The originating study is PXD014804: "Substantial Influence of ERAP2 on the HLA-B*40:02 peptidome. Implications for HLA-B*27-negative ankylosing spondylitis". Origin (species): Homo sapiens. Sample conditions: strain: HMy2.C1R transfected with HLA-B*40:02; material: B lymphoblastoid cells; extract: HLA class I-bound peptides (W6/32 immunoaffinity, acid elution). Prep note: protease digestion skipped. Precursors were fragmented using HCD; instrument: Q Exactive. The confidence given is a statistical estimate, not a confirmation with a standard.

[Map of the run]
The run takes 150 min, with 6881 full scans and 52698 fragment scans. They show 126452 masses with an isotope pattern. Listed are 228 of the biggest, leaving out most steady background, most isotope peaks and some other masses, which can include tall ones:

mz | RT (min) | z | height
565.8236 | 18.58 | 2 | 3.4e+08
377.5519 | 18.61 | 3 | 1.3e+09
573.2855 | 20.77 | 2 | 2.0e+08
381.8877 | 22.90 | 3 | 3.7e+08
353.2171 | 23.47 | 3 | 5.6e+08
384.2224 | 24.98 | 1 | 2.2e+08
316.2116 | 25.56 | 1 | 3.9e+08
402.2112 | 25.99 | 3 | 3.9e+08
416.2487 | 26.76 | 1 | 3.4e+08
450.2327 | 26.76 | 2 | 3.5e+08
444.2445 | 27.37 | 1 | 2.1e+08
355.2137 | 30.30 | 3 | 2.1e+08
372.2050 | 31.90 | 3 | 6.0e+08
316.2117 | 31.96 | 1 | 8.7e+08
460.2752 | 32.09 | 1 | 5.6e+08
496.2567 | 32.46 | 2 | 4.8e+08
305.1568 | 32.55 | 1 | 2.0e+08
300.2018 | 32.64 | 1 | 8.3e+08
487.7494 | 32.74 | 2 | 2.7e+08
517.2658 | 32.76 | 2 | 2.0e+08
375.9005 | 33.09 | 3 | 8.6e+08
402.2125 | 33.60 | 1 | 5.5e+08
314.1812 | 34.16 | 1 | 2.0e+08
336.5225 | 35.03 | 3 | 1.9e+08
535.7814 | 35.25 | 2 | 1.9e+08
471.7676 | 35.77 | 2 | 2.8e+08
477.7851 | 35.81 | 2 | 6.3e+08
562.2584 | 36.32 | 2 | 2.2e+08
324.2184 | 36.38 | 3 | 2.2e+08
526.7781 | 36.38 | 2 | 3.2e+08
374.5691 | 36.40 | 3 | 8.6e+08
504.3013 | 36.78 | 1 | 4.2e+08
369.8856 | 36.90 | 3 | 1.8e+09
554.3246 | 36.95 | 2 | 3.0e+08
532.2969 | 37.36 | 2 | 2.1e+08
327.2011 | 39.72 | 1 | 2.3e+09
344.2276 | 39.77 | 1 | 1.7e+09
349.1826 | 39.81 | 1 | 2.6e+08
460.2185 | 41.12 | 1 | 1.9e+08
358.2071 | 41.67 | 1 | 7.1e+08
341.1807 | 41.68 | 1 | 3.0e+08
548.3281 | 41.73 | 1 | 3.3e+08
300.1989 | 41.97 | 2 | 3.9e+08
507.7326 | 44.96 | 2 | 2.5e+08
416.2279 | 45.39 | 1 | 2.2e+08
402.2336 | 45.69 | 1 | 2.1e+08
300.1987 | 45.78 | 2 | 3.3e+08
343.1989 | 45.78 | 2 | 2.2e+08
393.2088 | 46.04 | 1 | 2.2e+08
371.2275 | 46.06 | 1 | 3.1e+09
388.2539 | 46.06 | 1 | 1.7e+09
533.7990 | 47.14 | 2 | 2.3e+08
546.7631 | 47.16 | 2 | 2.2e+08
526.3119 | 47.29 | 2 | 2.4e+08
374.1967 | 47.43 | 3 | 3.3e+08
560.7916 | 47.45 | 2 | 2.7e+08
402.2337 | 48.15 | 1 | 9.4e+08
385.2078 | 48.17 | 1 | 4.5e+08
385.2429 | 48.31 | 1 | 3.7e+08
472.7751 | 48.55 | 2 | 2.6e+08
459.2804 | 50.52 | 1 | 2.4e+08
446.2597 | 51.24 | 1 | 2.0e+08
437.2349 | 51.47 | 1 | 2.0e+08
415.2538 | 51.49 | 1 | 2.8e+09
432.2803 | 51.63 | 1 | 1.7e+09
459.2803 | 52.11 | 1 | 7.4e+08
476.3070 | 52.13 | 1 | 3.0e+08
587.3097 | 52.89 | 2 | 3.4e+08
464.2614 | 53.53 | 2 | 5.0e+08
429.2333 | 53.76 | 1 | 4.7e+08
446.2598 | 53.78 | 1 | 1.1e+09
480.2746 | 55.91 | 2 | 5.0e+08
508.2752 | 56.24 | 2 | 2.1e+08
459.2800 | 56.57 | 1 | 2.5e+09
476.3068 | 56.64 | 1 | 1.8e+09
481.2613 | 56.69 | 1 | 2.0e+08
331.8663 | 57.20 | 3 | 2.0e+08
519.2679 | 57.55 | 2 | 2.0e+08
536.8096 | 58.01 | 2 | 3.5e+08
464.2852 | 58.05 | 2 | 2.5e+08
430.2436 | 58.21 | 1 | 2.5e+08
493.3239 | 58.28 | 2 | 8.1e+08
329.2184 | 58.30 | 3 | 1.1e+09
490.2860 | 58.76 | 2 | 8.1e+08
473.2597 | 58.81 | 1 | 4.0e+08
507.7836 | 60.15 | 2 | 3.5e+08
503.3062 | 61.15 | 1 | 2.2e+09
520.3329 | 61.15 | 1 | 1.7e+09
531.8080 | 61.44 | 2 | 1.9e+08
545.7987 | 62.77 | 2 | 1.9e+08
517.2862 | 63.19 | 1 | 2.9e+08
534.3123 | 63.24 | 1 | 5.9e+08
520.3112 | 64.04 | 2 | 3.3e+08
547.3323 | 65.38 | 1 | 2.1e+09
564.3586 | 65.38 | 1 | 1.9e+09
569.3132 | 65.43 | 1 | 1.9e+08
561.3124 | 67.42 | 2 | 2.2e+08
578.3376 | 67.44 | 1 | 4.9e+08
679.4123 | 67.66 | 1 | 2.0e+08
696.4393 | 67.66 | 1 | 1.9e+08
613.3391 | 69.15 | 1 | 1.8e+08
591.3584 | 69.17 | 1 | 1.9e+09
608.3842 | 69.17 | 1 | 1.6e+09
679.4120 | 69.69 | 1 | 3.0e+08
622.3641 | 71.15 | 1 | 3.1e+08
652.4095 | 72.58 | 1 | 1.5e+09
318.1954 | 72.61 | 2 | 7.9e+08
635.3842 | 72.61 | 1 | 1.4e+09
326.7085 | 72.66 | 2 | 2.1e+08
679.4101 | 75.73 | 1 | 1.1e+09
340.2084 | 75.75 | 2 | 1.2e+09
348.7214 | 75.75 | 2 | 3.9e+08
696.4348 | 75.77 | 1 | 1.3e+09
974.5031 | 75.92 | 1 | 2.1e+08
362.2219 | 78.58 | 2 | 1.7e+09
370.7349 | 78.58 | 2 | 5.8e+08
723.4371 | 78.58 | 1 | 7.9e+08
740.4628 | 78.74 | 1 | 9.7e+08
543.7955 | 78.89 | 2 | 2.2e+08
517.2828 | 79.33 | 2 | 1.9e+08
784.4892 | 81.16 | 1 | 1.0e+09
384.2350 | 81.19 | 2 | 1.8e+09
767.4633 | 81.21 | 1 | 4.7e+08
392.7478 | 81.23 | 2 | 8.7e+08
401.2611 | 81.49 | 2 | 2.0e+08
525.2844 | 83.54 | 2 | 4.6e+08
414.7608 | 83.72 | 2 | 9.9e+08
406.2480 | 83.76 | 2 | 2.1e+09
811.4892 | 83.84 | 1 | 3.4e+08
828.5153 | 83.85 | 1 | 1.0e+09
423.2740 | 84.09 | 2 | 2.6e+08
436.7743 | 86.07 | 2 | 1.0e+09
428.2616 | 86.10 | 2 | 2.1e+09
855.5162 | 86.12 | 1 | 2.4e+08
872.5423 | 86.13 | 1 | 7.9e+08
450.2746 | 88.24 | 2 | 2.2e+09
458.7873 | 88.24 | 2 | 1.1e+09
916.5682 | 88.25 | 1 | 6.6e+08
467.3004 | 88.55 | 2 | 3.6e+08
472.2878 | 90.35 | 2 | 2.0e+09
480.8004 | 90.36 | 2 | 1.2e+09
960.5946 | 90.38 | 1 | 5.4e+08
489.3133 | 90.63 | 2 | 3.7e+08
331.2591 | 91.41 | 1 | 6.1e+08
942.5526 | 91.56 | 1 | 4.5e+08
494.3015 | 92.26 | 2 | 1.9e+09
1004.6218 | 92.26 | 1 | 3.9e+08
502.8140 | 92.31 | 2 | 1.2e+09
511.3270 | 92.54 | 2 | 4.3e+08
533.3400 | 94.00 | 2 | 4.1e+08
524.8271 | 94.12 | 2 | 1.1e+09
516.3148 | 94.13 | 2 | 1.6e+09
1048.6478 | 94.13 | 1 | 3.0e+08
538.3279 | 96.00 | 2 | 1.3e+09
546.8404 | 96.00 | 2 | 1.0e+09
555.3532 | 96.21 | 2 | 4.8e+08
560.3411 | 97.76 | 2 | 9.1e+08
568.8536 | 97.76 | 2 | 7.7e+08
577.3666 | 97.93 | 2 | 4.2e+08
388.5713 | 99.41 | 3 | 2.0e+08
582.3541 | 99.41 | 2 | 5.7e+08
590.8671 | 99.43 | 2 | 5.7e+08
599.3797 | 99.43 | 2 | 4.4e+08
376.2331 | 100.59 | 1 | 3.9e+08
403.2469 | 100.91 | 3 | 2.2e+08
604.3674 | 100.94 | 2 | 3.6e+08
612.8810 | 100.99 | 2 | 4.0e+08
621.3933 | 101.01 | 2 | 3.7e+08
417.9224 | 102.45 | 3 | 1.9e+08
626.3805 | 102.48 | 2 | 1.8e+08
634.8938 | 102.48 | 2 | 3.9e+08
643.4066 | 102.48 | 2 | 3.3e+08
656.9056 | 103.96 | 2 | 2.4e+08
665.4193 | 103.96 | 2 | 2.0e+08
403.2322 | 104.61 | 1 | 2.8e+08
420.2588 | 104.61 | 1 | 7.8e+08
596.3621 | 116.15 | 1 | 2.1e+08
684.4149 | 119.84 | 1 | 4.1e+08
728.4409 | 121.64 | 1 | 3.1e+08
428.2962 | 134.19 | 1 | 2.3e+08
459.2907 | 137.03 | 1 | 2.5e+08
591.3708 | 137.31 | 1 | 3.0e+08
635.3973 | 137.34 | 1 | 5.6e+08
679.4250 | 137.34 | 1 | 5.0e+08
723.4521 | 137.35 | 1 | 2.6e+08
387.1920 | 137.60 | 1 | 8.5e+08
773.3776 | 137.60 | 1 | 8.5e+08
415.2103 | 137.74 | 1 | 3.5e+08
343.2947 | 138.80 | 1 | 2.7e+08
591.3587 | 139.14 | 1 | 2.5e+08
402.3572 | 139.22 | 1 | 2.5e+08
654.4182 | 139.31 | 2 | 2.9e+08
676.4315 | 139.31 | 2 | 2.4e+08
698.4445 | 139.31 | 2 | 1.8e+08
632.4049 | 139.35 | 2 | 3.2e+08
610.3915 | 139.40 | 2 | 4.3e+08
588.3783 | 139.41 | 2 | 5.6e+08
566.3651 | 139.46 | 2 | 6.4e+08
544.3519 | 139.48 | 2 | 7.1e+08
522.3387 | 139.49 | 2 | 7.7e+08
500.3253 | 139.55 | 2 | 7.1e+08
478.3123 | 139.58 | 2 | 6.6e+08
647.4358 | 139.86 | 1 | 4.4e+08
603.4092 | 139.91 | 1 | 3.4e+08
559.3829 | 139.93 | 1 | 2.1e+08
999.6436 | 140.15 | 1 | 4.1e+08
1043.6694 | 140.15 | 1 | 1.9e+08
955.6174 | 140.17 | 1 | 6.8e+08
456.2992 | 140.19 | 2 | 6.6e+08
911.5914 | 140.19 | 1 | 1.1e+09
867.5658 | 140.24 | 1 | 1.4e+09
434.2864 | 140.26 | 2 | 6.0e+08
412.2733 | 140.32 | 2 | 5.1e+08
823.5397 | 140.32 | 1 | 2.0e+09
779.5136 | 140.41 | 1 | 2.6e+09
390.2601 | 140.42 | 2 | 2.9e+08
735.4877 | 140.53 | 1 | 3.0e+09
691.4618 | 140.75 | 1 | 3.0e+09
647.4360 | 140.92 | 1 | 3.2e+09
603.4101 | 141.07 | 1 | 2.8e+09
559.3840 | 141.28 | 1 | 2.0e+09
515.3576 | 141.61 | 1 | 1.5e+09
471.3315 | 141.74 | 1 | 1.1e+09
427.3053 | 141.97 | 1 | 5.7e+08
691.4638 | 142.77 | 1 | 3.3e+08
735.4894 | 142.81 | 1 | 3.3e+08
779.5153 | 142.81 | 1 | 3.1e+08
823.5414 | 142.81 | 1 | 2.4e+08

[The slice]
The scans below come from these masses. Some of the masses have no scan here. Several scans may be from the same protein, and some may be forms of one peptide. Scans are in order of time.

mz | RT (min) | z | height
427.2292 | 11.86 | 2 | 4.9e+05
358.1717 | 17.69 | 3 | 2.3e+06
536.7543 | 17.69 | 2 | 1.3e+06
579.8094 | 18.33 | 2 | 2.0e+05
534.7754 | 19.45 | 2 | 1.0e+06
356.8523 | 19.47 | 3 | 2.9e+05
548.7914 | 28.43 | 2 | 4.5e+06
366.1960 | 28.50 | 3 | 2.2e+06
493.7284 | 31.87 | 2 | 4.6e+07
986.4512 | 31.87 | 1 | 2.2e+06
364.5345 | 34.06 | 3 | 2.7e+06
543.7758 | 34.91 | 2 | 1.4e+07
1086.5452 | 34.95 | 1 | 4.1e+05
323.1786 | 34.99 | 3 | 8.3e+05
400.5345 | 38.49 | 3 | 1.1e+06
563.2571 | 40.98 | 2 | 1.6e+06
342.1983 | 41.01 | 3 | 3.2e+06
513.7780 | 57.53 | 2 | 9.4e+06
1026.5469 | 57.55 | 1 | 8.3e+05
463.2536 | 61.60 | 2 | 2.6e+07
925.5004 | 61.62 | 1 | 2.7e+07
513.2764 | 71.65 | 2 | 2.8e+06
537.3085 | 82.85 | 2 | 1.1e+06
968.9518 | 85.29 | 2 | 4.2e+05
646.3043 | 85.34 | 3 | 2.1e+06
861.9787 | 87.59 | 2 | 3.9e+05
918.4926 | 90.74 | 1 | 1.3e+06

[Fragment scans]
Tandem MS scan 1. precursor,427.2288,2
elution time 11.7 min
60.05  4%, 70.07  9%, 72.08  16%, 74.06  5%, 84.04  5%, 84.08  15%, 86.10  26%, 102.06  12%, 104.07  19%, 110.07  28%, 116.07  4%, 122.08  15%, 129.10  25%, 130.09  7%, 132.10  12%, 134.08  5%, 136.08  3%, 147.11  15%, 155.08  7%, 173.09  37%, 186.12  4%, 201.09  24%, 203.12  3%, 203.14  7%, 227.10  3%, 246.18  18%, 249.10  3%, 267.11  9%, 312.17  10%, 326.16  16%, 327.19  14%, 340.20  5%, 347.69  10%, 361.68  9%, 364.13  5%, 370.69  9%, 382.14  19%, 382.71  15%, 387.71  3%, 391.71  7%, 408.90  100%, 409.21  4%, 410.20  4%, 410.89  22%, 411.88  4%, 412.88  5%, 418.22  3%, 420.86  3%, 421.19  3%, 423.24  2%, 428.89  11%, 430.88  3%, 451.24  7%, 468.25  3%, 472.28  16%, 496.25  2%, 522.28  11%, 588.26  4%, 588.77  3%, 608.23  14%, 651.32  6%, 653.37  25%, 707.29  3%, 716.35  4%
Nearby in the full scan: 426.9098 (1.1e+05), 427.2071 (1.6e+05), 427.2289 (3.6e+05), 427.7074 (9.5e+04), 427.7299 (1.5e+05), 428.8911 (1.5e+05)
Putative IDs: {"AEGKQHAL": 0.99}
From: Malignant T-cell-amplified sequence 1 (MCTS1, Q9ULC4) (or a close relative)
Peak identities: 173.09 a2, 110.07 Imm-H, 86.10 Imm-L/I, 653.37 y6, 201.09 b2, 326.16 b6++, 84.08 Imm-K-NH3, 382.71 y7-H2O++, 327.19 y6++, 102.06 Imm-E, 132.10 y1, 361.68 b7++, 451.24 int GKQH, 391.71 y7++, 203.14 y2, 651.32 b6, 84.04 Imm-E-H2O, 340.20 y3, 468.25 y4

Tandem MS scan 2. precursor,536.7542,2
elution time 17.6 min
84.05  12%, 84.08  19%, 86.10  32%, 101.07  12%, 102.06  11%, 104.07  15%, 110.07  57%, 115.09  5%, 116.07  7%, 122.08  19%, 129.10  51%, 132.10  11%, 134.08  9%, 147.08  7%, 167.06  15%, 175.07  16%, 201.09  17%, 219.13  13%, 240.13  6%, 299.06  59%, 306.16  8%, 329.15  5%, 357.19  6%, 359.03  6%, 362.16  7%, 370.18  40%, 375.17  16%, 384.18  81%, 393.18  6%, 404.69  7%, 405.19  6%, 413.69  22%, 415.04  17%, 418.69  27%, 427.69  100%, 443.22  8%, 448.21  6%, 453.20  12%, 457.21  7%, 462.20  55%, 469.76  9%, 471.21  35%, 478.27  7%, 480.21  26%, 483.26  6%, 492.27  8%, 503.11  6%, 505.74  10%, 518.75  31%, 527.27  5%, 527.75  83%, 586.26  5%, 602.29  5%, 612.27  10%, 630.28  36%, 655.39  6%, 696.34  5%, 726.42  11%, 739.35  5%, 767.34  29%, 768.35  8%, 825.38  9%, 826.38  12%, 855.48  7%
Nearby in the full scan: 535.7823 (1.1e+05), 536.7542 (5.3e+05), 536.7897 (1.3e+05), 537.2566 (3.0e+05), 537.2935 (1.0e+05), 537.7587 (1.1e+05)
Putative IDs: {"REGEGTHSSL": 0.90}
From: Break repair meiotic recombinase recruitment factor 1 (BRME1, Q0VDD7)
Peak identities: 427.69 b8++, 527.75 precursor-H2O++, 384.18 b7++, 110.07 Imm-H, 462.20 b9-H2O++, 630.28 b6, 471.21 b9++, 86.10 Imm-L/I, 767.34 b7, 418.69 b8-H2O++, 175.07 int SS, 375.17 b7-H2O++, 219.13 y2, 84.05 Imm-E-H2O, 102.06 Imm-E, 132.10 y1, 612.27 b6-H2O, 443.22 y4, 306.16 y3, 147.08 int SS-CO, 602.29 a6, 739.35 a7

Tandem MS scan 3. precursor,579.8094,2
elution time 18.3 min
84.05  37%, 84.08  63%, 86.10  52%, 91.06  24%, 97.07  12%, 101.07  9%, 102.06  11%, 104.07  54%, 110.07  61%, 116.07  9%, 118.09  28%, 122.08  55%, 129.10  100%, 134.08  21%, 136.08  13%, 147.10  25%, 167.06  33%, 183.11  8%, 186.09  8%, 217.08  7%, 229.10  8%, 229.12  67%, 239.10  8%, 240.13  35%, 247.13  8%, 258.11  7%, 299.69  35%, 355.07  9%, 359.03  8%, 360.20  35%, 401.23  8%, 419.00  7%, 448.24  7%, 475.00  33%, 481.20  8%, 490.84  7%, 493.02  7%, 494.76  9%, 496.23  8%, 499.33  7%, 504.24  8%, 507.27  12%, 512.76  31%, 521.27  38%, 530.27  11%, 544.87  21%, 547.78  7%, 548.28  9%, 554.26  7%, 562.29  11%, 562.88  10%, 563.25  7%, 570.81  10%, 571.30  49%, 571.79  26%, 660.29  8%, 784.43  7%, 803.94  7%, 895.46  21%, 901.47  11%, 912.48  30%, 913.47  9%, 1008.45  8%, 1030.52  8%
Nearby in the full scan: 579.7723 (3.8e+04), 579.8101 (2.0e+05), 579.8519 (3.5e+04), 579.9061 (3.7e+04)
Putative IDs: {"KEKINNGQEV": 0.99}
From: tRNA (guanine(6)-N(2))-methyltransferase THUMP3 (THUMPD3, Q9BV44)
Peak identities: 229.12 y2-H2O, 84.08 Imm-K-NH3, 86.10 Imm-L/I, 571.30 precursor-NH3++, 521.27 b9++, 84.05 Imm-E-H2O, 240.13 b2-H2O, 512.76 b9-NH3++, 912.48 b8, 118.09 y1, 895.46 b8-NH3, 102.06 Imm-E, 901.47 y8, 570.81 precursor-H2O++, 101.07 Imm-Q, 247.13 y2, 1030.52 y9, 660.29 y6, 784.43 b7, 448.24 b8-NH3++, 499.33 b4

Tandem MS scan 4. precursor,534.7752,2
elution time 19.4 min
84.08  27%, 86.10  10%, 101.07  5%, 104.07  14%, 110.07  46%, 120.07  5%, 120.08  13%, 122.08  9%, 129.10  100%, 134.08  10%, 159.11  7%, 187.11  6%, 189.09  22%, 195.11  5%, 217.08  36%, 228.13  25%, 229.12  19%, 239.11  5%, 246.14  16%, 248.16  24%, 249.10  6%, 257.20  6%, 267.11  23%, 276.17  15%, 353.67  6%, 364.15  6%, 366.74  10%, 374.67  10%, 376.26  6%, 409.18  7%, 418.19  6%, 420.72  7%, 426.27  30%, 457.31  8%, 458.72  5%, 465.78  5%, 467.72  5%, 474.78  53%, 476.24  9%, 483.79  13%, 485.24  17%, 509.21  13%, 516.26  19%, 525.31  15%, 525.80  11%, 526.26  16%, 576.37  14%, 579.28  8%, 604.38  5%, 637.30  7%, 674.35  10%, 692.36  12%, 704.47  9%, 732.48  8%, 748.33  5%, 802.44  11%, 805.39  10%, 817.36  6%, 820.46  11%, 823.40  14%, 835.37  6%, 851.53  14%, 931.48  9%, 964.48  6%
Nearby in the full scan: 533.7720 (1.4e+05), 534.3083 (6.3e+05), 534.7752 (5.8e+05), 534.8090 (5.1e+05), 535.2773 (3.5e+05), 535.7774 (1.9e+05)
Putative IDs: {"HENQKSVQV": 0.99}
From: tRNA (guanine(6)-N(2))-methyltransferase THUMP3 (THUMPD3, Q9BV44)
Peak identities: 110.07 Imm-H, 84.08 Imm-K-NH3, 228.13 y2-H2O, 267.11 b2, 229.12 y2-NH3, 526.26 precursor-NH3++, 246.14 y2, 823.40 b7, 509.21 b4, 802.44 y7, 805.39 b7-H2O, 476.24 b8++, 931.48 y8, 637.30 b5, 353.67 b6-H2O++, 249.10 b2-H2O, 239.11 a2, 101.07 Imm-Q, 467.72 b8-NH3++
Apparently also in the isolation window: SEFKSIKKT/2 at m/z 534.31, with 120.07 y1, 217.08 b2, 248.16 y2, 364.15 b3, 376.26 y3, 576.37 y5, 579.28 b5, 692.36 b6, 704.47 y6, 820.46 b7, 851.53 y7

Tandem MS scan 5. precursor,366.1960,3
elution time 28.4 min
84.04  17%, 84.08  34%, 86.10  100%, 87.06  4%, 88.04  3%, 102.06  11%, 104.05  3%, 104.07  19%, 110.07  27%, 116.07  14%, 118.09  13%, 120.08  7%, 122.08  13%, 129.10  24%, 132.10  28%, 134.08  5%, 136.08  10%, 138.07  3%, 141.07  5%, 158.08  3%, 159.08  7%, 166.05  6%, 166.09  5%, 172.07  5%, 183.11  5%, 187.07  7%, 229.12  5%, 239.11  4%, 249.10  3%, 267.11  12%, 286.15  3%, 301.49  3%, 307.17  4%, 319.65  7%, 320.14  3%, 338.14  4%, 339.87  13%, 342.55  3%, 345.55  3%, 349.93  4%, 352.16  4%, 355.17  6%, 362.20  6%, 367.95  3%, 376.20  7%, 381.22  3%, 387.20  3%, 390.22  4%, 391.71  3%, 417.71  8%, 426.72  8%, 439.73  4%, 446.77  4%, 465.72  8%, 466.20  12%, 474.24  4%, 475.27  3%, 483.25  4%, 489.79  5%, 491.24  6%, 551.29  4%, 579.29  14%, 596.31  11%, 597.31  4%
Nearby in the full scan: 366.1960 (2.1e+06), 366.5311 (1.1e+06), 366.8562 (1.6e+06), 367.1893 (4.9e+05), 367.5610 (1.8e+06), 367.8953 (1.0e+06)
Putative IDs: {"HEAQLKNGSL": 0.99}
From: Nuclear migration protein nudC (NUDC, Q9Y266)
Peak identities: 86.10 Imm-L/I, 84.08 Imm-K-NH3, 132.10 y1, 110.07 Imm-H, 84.04 Imm-E-H2O, 579.29 b5, 466.20 b4, 267.11 b2, 102.06 Imm-E, 239.11 a2, 474.24 b9-H2O++, 439.73 b8++, 551.29 a5, 338.14 b3, 87.06 Imm-N, 483.25 b9++, 249.10 b2-H2O, 387.20 int KNGS

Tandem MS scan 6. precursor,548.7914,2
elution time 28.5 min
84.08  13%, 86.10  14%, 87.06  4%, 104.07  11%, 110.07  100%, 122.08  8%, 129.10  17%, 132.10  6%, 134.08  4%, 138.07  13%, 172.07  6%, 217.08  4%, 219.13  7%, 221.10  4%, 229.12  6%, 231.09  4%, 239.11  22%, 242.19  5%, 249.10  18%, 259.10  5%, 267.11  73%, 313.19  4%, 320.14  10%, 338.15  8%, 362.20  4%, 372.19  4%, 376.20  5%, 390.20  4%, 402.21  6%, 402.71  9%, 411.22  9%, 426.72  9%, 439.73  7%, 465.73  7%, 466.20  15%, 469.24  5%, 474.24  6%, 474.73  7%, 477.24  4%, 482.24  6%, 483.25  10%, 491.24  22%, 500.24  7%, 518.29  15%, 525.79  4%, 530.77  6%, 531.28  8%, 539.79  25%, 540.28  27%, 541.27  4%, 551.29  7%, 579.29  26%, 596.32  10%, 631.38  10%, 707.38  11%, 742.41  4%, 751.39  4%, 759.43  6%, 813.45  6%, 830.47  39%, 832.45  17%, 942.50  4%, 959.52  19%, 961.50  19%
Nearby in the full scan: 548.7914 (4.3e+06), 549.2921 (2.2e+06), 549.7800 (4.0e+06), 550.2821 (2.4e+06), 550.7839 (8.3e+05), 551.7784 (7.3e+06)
The same neutral mass as scan 5, in a different charge state and at about the same time. Shared peaks include that scan's b2, b3, b4, b5, b8++, b9++ and y1.
Putative IDs: {"HEAQLKNGSL": 0.99}
From: Nuclear migration protein nudC (NUDC, Q9Y266)
Peak identities: 110.07 Imm-H, 267.11 b2, 830.47 y8, 540.28 precursor-NH3++, 579.29 b5, 539.79 precursor-H2O++, 239.11 a2, 959.52 y9, 249.10 b2-H2O, 518.29 y5, 466.20 b4, 86.10 Imm-L/I, 84.08 Imm-K-NH3, 707.38 b6, 483.25 b9++, 631.38 y6, 320.14 b3-H2O, 411.22 b7++, 402.71 b7-NH3++, 338.15 b3, 551.29 a5, 219.13 y2, 439.73 b8++, 474.73 b9-NH3++, 132.10 y1, 474.24 b9-H2O++, 402.21 b7-H2O++, 759.43 y7, 172.07 int NG, 813.45 y8-NH3, 259.10 int NGS, 242.19 int LK, 942.50 y9-NH3, 313.19 int AQL, 742.41 y7-NH3, 87.06 Imm-N, 390.20 y4, 372.19 y4-H2O

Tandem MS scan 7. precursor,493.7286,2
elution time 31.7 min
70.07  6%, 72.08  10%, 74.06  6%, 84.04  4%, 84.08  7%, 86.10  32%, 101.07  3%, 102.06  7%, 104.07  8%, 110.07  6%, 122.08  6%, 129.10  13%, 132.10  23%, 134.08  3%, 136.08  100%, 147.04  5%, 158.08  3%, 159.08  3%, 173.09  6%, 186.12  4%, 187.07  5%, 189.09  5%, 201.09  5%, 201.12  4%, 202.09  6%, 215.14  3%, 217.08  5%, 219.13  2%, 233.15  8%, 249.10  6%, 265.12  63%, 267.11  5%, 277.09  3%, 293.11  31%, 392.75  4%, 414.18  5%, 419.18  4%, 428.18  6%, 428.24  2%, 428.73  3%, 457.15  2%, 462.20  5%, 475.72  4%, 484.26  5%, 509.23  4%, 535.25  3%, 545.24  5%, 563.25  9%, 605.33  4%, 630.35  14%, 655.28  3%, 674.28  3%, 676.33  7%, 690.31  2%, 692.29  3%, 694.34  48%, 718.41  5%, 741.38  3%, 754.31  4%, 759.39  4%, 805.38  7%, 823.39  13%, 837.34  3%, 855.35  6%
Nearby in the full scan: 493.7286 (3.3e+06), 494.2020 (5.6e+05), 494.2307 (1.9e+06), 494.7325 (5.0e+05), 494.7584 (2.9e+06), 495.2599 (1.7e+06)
Putative IDs: {"YEGKM[Oxidation]ETL": 0.99}
From: E3 ubiquitin-protein ligase CBL (CBL, P22681)
Peak identities: 136.08 Imm-Y, 265.12 a2, 694.34 y6, 86.10 Imm-L/I, 293.11 b2, 132.10 y1, 630.35 y6-CH4SO, 823.39 y7, 233.15 y2, 805.38 y7-H2O, 102.06 Imm-E, 676.33 y6-H2O, 84.08 Imm-K-NH3, 74.06 Imm-T, 855.35 b7, 428.18 b7++, 462.20 int EGKM[Oxidation], 187.07 int EG, 419.18 b7-H2O++, 754.31 b6, 509.23 y4, 186.12 int GK, 84.04 Imm-E-H2O, 759.39 y7-CH4SO, 277.09 int M[Oxidation]E, 159.08 int EG-CO, 215.14 y2-H2O, 837.34 b7-H2O, 690.31 b6-CH4SO

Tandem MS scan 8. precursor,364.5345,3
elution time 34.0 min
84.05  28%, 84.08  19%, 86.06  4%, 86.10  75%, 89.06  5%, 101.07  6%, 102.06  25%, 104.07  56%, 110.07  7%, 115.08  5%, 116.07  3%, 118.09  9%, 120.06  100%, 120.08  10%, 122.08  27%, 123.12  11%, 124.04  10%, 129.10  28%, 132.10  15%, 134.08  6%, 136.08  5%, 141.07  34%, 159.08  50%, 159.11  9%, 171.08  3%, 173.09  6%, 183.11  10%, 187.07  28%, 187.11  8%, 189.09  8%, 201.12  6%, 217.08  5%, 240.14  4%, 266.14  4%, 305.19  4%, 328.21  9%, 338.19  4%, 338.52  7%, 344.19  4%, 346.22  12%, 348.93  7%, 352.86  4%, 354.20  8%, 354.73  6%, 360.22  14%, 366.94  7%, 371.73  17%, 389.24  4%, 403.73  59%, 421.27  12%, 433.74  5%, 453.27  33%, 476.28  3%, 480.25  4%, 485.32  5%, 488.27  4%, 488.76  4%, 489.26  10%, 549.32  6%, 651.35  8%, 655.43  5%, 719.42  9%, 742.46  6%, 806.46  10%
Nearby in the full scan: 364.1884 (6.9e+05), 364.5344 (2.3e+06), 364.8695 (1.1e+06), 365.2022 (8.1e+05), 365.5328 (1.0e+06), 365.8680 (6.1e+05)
Putative IDs: {"GEVSGLM[Oxidation]RKV": 0.99}
From: Transcription intermediary factor 1-beta (TRIM28, Q13263)
Peak identities: 86.10 Imm-L/I, 403.73 y7++, 159.08 a2, 453.27 y8++, 187.07 b2, 84.05 Imm-E-H2O, 102.06 Imm-E, 84.08 Imm-K-NH3, 371.73 y7-CH4SO++, 360.22 y6++, 421.27 y8-CH4SO++, 806.46 y7, 328.21 y6-CH4SO++, 118.09 y1, 719.42 y6, 549.32 y4, 742.46 y7-CH4SO, 655.43 y6-CH4SO, 485.32 y4-CH4SO

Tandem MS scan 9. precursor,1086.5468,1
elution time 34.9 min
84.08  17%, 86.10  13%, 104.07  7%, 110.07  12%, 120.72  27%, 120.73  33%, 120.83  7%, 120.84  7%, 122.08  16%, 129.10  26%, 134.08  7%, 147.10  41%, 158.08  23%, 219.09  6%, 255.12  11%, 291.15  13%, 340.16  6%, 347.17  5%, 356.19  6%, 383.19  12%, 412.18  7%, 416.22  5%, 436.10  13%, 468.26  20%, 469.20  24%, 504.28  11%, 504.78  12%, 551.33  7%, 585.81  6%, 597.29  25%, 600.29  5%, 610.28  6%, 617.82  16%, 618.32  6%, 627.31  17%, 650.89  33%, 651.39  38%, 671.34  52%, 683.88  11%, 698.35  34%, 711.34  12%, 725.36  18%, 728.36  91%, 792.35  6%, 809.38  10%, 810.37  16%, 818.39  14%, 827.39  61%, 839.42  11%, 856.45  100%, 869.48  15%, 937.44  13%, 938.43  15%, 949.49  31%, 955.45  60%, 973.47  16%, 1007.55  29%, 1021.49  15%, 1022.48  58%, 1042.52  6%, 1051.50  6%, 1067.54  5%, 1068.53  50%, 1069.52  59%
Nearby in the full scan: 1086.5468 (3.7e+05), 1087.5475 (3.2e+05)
Putative IDs: {"TEKGPNAEQL": 0.99}
From: Serine/threonine-protein phosphatase 6 regulatory subunit 1 (PPP6R1, Q9UPN7)
Peak identities: 856.45 y8, 728.36 y7, 827.39 b8, 955.45 b9, 1069.52 precursor-NH3, 671.34 y6, 1068.53 precursor-H2O, 698.35 b7, 84.08 Imm-K-NH3, 627.31 b6, 810.37 b8-NH3, 86.10 Imm-L/I, 937.44 b9-H2O, 711.34 y7-NH3, 839.42 y8-NH3, 809.38 b8-H2O, 412.18 int PNAE, 340.16 int GPNA, 610.28 b6-NH3, 416.22 b4

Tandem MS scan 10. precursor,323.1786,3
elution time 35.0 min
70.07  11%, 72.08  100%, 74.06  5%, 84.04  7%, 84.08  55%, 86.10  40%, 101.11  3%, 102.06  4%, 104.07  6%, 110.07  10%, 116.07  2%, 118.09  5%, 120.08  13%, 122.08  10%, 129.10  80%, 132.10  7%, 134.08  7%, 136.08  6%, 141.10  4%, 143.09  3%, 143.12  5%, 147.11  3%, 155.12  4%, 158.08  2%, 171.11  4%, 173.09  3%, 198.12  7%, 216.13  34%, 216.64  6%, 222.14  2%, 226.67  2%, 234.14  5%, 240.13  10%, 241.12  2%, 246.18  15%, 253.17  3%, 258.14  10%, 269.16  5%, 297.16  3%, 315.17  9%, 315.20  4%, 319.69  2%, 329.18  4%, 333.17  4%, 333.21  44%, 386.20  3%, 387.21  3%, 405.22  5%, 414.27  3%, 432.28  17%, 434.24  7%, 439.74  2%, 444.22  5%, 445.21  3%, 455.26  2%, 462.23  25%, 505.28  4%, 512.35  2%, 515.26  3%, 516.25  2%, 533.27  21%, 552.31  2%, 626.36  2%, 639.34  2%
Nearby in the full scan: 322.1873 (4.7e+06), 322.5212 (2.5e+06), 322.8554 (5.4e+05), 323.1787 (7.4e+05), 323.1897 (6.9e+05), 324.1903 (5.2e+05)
Putative IDs: {"AEKSPSVHI": 0.98}
From: RNA exonuclease 1 homolog (REXO1, Q8N1G1)
Peak identities: 72.08 Imm-V, 84.08 Imm-K-NH3, 86.10 Imm-L/I, 70.07 Imm-P, 110.07 Imm-H, 132.10 y1, 84.04 Imm-E-H2O, 269.16 y2, 329.18 b3, 102.06 Imm-E, 173.09 a2, 101.11 Imm-K, 639.34 y6, 552.31 y5, 439.74 y8-H2O++, 455.26 y4

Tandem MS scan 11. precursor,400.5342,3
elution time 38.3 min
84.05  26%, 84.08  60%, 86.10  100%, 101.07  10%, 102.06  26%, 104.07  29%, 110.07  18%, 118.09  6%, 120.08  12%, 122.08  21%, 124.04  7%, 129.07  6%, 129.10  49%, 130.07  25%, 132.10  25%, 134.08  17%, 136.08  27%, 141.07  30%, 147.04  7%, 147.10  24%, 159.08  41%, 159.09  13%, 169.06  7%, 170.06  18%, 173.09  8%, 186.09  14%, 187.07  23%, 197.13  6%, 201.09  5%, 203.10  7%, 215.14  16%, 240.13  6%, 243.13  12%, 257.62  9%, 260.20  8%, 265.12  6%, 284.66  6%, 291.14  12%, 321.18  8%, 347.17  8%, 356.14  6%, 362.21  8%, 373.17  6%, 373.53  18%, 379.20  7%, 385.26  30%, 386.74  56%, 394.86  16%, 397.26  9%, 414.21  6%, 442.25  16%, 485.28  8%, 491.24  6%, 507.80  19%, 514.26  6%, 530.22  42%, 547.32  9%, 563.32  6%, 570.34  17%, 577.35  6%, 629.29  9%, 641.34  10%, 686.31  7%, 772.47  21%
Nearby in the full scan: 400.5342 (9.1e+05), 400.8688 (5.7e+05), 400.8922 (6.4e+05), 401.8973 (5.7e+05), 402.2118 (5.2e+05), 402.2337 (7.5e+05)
Putative IDs: {"KEDWPM[Oxidation]HKL": 0.99}
From: N-lysine methyltransferase SMYD2 (SMYD2, Q9NRG4)
Peak identities: 86.10 Imm-L/I, 84.08 Imm-K-NH3, 84.05 Imm-E-H2O, 102.06 Imm-E, 132.10 y1, 110.07 Imm-H, 394.86 precursor-NH3+++, 159.09 Imm-W, 641.34 y5, 397.26 y3, 260.20 y2, 321.18 y5++, 379.20 precursor-CH4SO+++, 240.13 b2-H2O, 356.14 b3-NH3, 373.17 b3, 414.21 y6++, 577.35 y5-CH4SO

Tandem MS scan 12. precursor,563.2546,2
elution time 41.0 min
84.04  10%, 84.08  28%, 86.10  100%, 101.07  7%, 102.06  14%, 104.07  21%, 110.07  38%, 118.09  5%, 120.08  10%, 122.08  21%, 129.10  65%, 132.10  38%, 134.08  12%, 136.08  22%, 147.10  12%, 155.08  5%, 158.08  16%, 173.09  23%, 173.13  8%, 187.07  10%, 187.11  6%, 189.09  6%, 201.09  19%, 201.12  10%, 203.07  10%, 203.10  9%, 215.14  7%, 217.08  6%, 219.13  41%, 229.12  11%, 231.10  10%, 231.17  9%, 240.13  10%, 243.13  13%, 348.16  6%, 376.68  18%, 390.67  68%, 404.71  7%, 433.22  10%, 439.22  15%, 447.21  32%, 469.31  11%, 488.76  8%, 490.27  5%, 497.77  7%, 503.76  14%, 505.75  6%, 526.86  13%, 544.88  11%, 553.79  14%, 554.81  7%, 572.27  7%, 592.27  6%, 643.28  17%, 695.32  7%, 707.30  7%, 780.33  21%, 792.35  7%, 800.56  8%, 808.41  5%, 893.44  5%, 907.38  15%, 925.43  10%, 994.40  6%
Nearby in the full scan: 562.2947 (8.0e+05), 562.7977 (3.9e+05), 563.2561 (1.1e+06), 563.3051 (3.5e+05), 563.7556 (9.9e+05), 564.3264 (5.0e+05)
Putative IDs: {"AEKQDGYDSL": 0.99}
From: Cytokine receptor-like factor 3 (CRLF3, Q8IUI8)
Peak identities: 86.10 Imm-L/I, 219.13 y2, 132.10 y1, 84.08 Imm-K-NH3, 173.09 a2, 136.08 Imm-Y, 201.09 b2, 907.38 b8, 102.06 Imm-E, 201.12 y2-H2O, 925.43 y8, 84.04 Imm-E-H2O, 101.07 Imm-Q, 792.35 b7, 572.27 b5, 994.40 b9

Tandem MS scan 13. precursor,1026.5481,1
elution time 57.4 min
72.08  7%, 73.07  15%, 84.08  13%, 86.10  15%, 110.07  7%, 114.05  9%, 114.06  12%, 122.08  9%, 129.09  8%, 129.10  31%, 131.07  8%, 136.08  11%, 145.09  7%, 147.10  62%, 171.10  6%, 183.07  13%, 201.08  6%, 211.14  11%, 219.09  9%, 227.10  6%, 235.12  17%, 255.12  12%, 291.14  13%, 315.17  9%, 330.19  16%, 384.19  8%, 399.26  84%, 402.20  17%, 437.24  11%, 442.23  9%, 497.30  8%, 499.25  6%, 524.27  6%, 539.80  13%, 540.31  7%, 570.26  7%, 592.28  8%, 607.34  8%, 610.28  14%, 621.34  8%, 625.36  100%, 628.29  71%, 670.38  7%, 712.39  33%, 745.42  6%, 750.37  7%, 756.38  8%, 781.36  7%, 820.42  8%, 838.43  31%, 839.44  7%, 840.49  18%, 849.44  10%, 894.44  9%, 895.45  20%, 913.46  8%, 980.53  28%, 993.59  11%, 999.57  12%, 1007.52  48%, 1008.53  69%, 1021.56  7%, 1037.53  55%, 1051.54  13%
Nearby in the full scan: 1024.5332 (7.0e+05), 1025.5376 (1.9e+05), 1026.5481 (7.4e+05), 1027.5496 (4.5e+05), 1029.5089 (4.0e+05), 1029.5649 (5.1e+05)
Putative IDs: {"GEKSPEPLGL": 0.99}
From: Serine/threonine-protein phosphatase 6 regulatory subunit 1 (PPP6R1, Q9UPN7)
Peak identities: 625.36 y6, 399.26 y4, 628.29 b6, 1008.53 precursor-H2O, 712.39 y7, 838.43 b8, 895.45 b9, 840.49 y8, 402.20 b4, 86.10 Imm-L/I, 610.28 b6-H2O, 84.08 Imm-K-NH3, 211.14 int PL, 437.24 int PEPL, 315.17 b3, 442.23 int EKSP, 607.34 y6-H2O, 820.42 b8-H2O, 227.10 int PE, 499.25 b5

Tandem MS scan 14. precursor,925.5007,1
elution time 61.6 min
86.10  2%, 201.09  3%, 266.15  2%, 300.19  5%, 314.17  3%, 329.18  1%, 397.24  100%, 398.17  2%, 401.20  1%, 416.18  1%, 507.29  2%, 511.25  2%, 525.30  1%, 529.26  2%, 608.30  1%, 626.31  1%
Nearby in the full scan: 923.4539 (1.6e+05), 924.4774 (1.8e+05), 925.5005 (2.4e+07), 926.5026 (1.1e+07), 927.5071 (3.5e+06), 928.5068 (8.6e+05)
Putative IDs: {"AEISQPPAL": 0.99}
From: Ribosome quality control complex subunit TCF25 (TCF25, Q9BQ70)
Peak identities: 397.24 y4, 300.19 y3, 201.09 b2, 314.17 b3, 86.10 Imm-L/I, 266.15 int PPA, 529.26 b5, 511.25 b5-H2O, 626.31 b6, 401.20 b4, 329.18 int ISQ, 608.30 b6-H2O, 525.30 y5

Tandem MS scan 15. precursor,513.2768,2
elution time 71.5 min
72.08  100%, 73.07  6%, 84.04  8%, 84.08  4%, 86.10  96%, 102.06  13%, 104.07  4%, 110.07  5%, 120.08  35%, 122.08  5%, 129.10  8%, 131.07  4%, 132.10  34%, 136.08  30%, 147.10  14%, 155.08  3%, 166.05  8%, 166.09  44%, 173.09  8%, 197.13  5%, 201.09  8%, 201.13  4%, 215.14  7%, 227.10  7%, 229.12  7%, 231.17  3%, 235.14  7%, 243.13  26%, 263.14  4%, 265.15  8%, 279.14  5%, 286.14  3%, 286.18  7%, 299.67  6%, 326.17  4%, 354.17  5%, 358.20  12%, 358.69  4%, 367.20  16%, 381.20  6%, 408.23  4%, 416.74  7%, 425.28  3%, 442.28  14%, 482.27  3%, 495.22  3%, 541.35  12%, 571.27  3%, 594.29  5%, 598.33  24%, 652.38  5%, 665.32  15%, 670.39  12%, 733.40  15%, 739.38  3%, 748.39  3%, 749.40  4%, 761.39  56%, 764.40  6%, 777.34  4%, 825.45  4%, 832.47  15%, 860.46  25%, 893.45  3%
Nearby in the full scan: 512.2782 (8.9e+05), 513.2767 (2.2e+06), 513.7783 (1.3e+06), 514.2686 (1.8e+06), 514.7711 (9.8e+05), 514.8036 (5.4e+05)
Putative IDs: {"AERLQYVF": 0.98}
From: Non-structural maintenance of chromosomes element 3 homolog (NSMCE3, Q96MG7)
Peak identities: 72.08 Imm-V, 86.10 Imm-L/I, 761.39 b6, 166.09 y1, 120.08 Imm-F, 136.08 Imm-Y, 860.46 b7, 598.33 b5, 832.47 a7, 733.40 a6, 102.06 Imm-E, 265.15 y2, 173.09 a2, 84.04 Imm-E-H2O, 201.09 b2, 235.14 int YV-CO, 299.67 b5++, 381.20 b6++, 263.14 int YV

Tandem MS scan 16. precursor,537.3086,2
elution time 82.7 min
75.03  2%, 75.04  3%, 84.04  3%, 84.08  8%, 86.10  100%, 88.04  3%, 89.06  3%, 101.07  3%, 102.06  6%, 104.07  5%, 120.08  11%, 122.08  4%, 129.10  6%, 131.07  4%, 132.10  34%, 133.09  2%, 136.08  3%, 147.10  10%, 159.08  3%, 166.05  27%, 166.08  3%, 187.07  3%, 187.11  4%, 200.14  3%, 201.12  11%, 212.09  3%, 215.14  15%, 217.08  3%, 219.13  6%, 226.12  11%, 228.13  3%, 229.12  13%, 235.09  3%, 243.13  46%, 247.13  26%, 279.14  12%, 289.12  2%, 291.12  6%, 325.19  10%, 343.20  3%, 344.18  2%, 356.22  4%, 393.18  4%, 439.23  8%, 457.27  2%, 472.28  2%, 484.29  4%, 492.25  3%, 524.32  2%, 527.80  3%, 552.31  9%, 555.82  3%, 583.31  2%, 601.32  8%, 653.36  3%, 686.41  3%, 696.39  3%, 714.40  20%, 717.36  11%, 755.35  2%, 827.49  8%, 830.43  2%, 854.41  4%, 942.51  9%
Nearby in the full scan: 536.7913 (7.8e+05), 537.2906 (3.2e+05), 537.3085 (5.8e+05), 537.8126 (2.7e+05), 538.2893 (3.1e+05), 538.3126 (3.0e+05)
Putative IDs: {"KETIEIIDL": 0.99}
From: Kinesin-like protein KIF21A (KIF21A, Q7Z4S6)
Peak identities: 86.10 Imm-L/I, 243.13 int IE, 132.10 y1, 247.13 y2, 714.40 b6, 215.14 int TI, 229.12 y2-H2O, 942.51 b8, 827.49 b7, 601.32 b5, 84.08 Imm-K-NH3, 102.06 Imm-E, 356.22 int IEI, 696.39 b6-H2O, 84.04 Imm-E-H2O, 686.41 a6, 88.04 Imm-D, 344.18 int ETI, 457.27 int TIEI, 583.31 b5-H2O

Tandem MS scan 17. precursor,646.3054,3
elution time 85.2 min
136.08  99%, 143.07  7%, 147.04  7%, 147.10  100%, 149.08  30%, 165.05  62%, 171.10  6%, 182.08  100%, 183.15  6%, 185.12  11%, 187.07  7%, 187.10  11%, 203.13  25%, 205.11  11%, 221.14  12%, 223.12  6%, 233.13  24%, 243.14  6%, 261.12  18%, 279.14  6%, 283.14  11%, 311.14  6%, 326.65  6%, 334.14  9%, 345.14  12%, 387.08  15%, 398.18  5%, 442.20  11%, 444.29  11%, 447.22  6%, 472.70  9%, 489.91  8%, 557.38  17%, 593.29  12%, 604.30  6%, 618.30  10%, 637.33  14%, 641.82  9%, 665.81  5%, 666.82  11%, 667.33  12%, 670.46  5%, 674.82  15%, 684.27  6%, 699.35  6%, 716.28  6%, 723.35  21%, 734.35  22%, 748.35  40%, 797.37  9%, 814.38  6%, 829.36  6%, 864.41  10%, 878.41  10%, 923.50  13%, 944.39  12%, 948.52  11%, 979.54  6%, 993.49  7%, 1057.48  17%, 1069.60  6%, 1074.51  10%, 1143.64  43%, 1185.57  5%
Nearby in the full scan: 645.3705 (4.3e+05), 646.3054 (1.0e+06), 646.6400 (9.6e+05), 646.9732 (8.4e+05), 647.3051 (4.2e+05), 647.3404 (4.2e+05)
Putative IDs: {"YPHNGM[Oxidation]IDLKYFPYY": 0.99}
From: Sodium/potassium-transporting ATPase subunit beta-3 (ATP1B3, P54709)
Peak identities: 182.08 y1, 136.08 Imm-Y, 748.35 b12++, 233.13 a2, 261.12 b2, 1057.48 b9, 674.82 b11++, 593.29 b10++, 345.14 y2, 944.39 b8, 442.20 y3, 878.41 b14++, 472.70 b8++, 716.28 b6, 829.36 b7, 398.18 b3, 665.81 b11-H2O++, 1185.57 b10

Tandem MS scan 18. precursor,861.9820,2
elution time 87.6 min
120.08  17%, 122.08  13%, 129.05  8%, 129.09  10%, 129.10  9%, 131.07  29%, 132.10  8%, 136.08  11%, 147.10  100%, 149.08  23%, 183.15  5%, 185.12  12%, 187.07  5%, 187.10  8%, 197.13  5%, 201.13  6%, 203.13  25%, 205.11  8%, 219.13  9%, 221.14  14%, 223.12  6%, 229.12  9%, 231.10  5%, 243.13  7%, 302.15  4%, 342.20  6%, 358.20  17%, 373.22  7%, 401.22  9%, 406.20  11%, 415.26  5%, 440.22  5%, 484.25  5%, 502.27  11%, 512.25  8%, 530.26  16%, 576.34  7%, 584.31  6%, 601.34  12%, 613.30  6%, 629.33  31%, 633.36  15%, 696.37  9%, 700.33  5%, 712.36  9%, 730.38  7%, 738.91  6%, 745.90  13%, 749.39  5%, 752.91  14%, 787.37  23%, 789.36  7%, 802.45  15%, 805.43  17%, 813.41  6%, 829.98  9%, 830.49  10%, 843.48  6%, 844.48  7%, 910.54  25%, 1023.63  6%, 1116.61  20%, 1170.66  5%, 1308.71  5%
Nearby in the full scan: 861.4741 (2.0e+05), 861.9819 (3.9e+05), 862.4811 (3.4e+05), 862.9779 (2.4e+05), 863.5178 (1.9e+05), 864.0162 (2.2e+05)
Putative IDs: {"IPDGGLM[Oxidation]LPLREPVVT": 0.90}
From: Coronin-1A (CORO1A, P31146)
Peak identities: 910.54 y8, 805.43 y15++, 802.45 b15++, 633.36 y11-H2O++, 752.91 b14++, 219.13 y2, 829.98 precursor-CH4SO++, 813.41 b8, 1023.63 y9, 201.13 y2-H2O, 415.26 y4, 700.33 b7, 1308.71 b12, 183.15 a2, 1170.66 y10, 440.22 b5

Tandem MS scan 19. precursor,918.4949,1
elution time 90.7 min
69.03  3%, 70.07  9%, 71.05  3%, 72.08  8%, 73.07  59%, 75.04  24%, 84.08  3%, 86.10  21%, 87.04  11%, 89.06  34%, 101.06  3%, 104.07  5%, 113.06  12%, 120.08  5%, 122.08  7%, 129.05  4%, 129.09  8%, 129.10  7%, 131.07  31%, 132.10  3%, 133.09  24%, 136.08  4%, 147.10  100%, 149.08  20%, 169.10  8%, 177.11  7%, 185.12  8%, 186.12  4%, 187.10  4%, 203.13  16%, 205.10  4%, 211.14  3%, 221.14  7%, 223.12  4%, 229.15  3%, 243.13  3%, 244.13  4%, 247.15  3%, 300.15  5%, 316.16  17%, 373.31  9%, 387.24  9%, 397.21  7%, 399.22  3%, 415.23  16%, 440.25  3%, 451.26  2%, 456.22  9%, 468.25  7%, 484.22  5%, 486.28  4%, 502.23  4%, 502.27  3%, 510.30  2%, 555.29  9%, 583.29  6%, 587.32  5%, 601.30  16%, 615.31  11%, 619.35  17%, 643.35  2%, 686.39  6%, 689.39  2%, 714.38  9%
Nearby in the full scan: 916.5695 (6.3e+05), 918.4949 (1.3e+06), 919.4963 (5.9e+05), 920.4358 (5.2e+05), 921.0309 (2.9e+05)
Putative IDs: {"ADLPAFVSV": 0.98}
From: Asparagine synthetase domain-containing protein 1 (ASNSD1, Q9NWL6)
Peak identities: 86.10 Imm-L/I, 619.35 y6, 615.31 b6, 70.07 Imm-P, 714.38 b7, 72.08 Imm-V, 468.25 b5, 397.21 b4, 686.39 a7, 120.08 Imm-F, 587.32 a6, 300.15 b3, 440.25 a5, 451.26 y4

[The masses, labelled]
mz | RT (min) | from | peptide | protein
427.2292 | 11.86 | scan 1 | AEGKQHAL | MCTS1 (or a close relative)
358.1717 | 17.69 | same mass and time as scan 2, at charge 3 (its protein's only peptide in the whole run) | REGEGTHSSL | BRME1 (rests on one peptide)
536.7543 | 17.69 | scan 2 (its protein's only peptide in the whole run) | REGEGTHSSL | BRME1 (rests on one peptide)
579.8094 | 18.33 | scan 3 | KEKINNGQEV | THUMPD3
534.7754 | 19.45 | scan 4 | HENQKSVQV | THUMPD3
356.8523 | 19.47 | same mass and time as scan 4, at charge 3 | HENQKSVQV | THUMPD3
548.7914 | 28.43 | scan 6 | HEAQLKNGSL | NUDC
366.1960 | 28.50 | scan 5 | HEAQLKNGSL | NUDC
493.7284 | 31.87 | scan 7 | YEGKM[Oxidation]ETL | CBL
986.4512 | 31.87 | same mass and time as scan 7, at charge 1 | YEGKM[Oxidation]ETL | CBL
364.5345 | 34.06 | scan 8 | GEVSGLM[Oxidation]RKV | TRIM28
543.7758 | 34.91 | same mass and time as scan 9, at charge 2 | TEKGPNAEQL | PPP6R1
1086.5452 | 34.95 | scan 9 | TEKGPNAEQL | PPP6R1
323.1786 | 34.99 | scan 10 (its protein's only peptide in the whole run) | AEKSPSVHI | REXO1 (rests on one peptide)
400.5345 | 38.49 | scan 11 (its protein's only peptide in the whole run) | KEDWPM[Oxidation]HKL | SMYD2 (rests on one peptide)
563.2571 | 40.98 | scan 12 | AEKQDGYDSL | CRLF3
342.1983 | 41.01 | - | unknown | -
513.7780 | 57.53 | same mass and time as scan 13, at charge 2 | GEKSPEPLGL | PPP6R1
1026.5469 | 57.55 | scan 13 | GEKSPEPLGL | PPP6R1
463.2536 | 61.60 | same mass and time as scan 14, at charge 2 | AEISQPPAL | TCF25
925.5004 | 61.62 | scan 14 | AEISQPPAL | TCF25
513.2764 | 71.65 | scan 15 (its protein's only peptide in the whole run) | AERLQYVF | NSMCE3 (rests on one peptide)
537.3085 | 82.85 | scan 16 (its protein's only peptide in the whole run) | KETIEIIDL | KIF21A (rests on one peptide)
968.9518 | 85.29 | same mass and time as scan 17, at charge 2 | YPHNGM[Oxidation]IDLKYFPYY | ATP1B3
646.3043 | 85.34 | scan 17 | YPHNGM[Oxidation]IDLKYFPYY | ATP1B3
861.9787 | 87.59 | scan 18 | IPDGGLM[Oxidation]LPLREPVVT | CORO1A
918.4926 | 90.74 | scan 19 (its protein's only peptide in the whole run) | ADLPAFVSV | ASNSD1 (rests on one peptide)

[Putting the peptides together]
- Scans 3 and 4: 2 peptides of tRNA (guanine(6)-N(2))-methyltransferase THUMP3 (THUMPD3, Q9BV44). These scans cover residues 17-25 and 155-164 of its 507 residues.
- Scans 9 and 13: 2 peptides of Serine/threonine-protein phosphatase 6 regulatory subunit 1 (PPP6R1, Q9UPN7). These scans cover residues 478-487 and 843-852 of its 881 residues.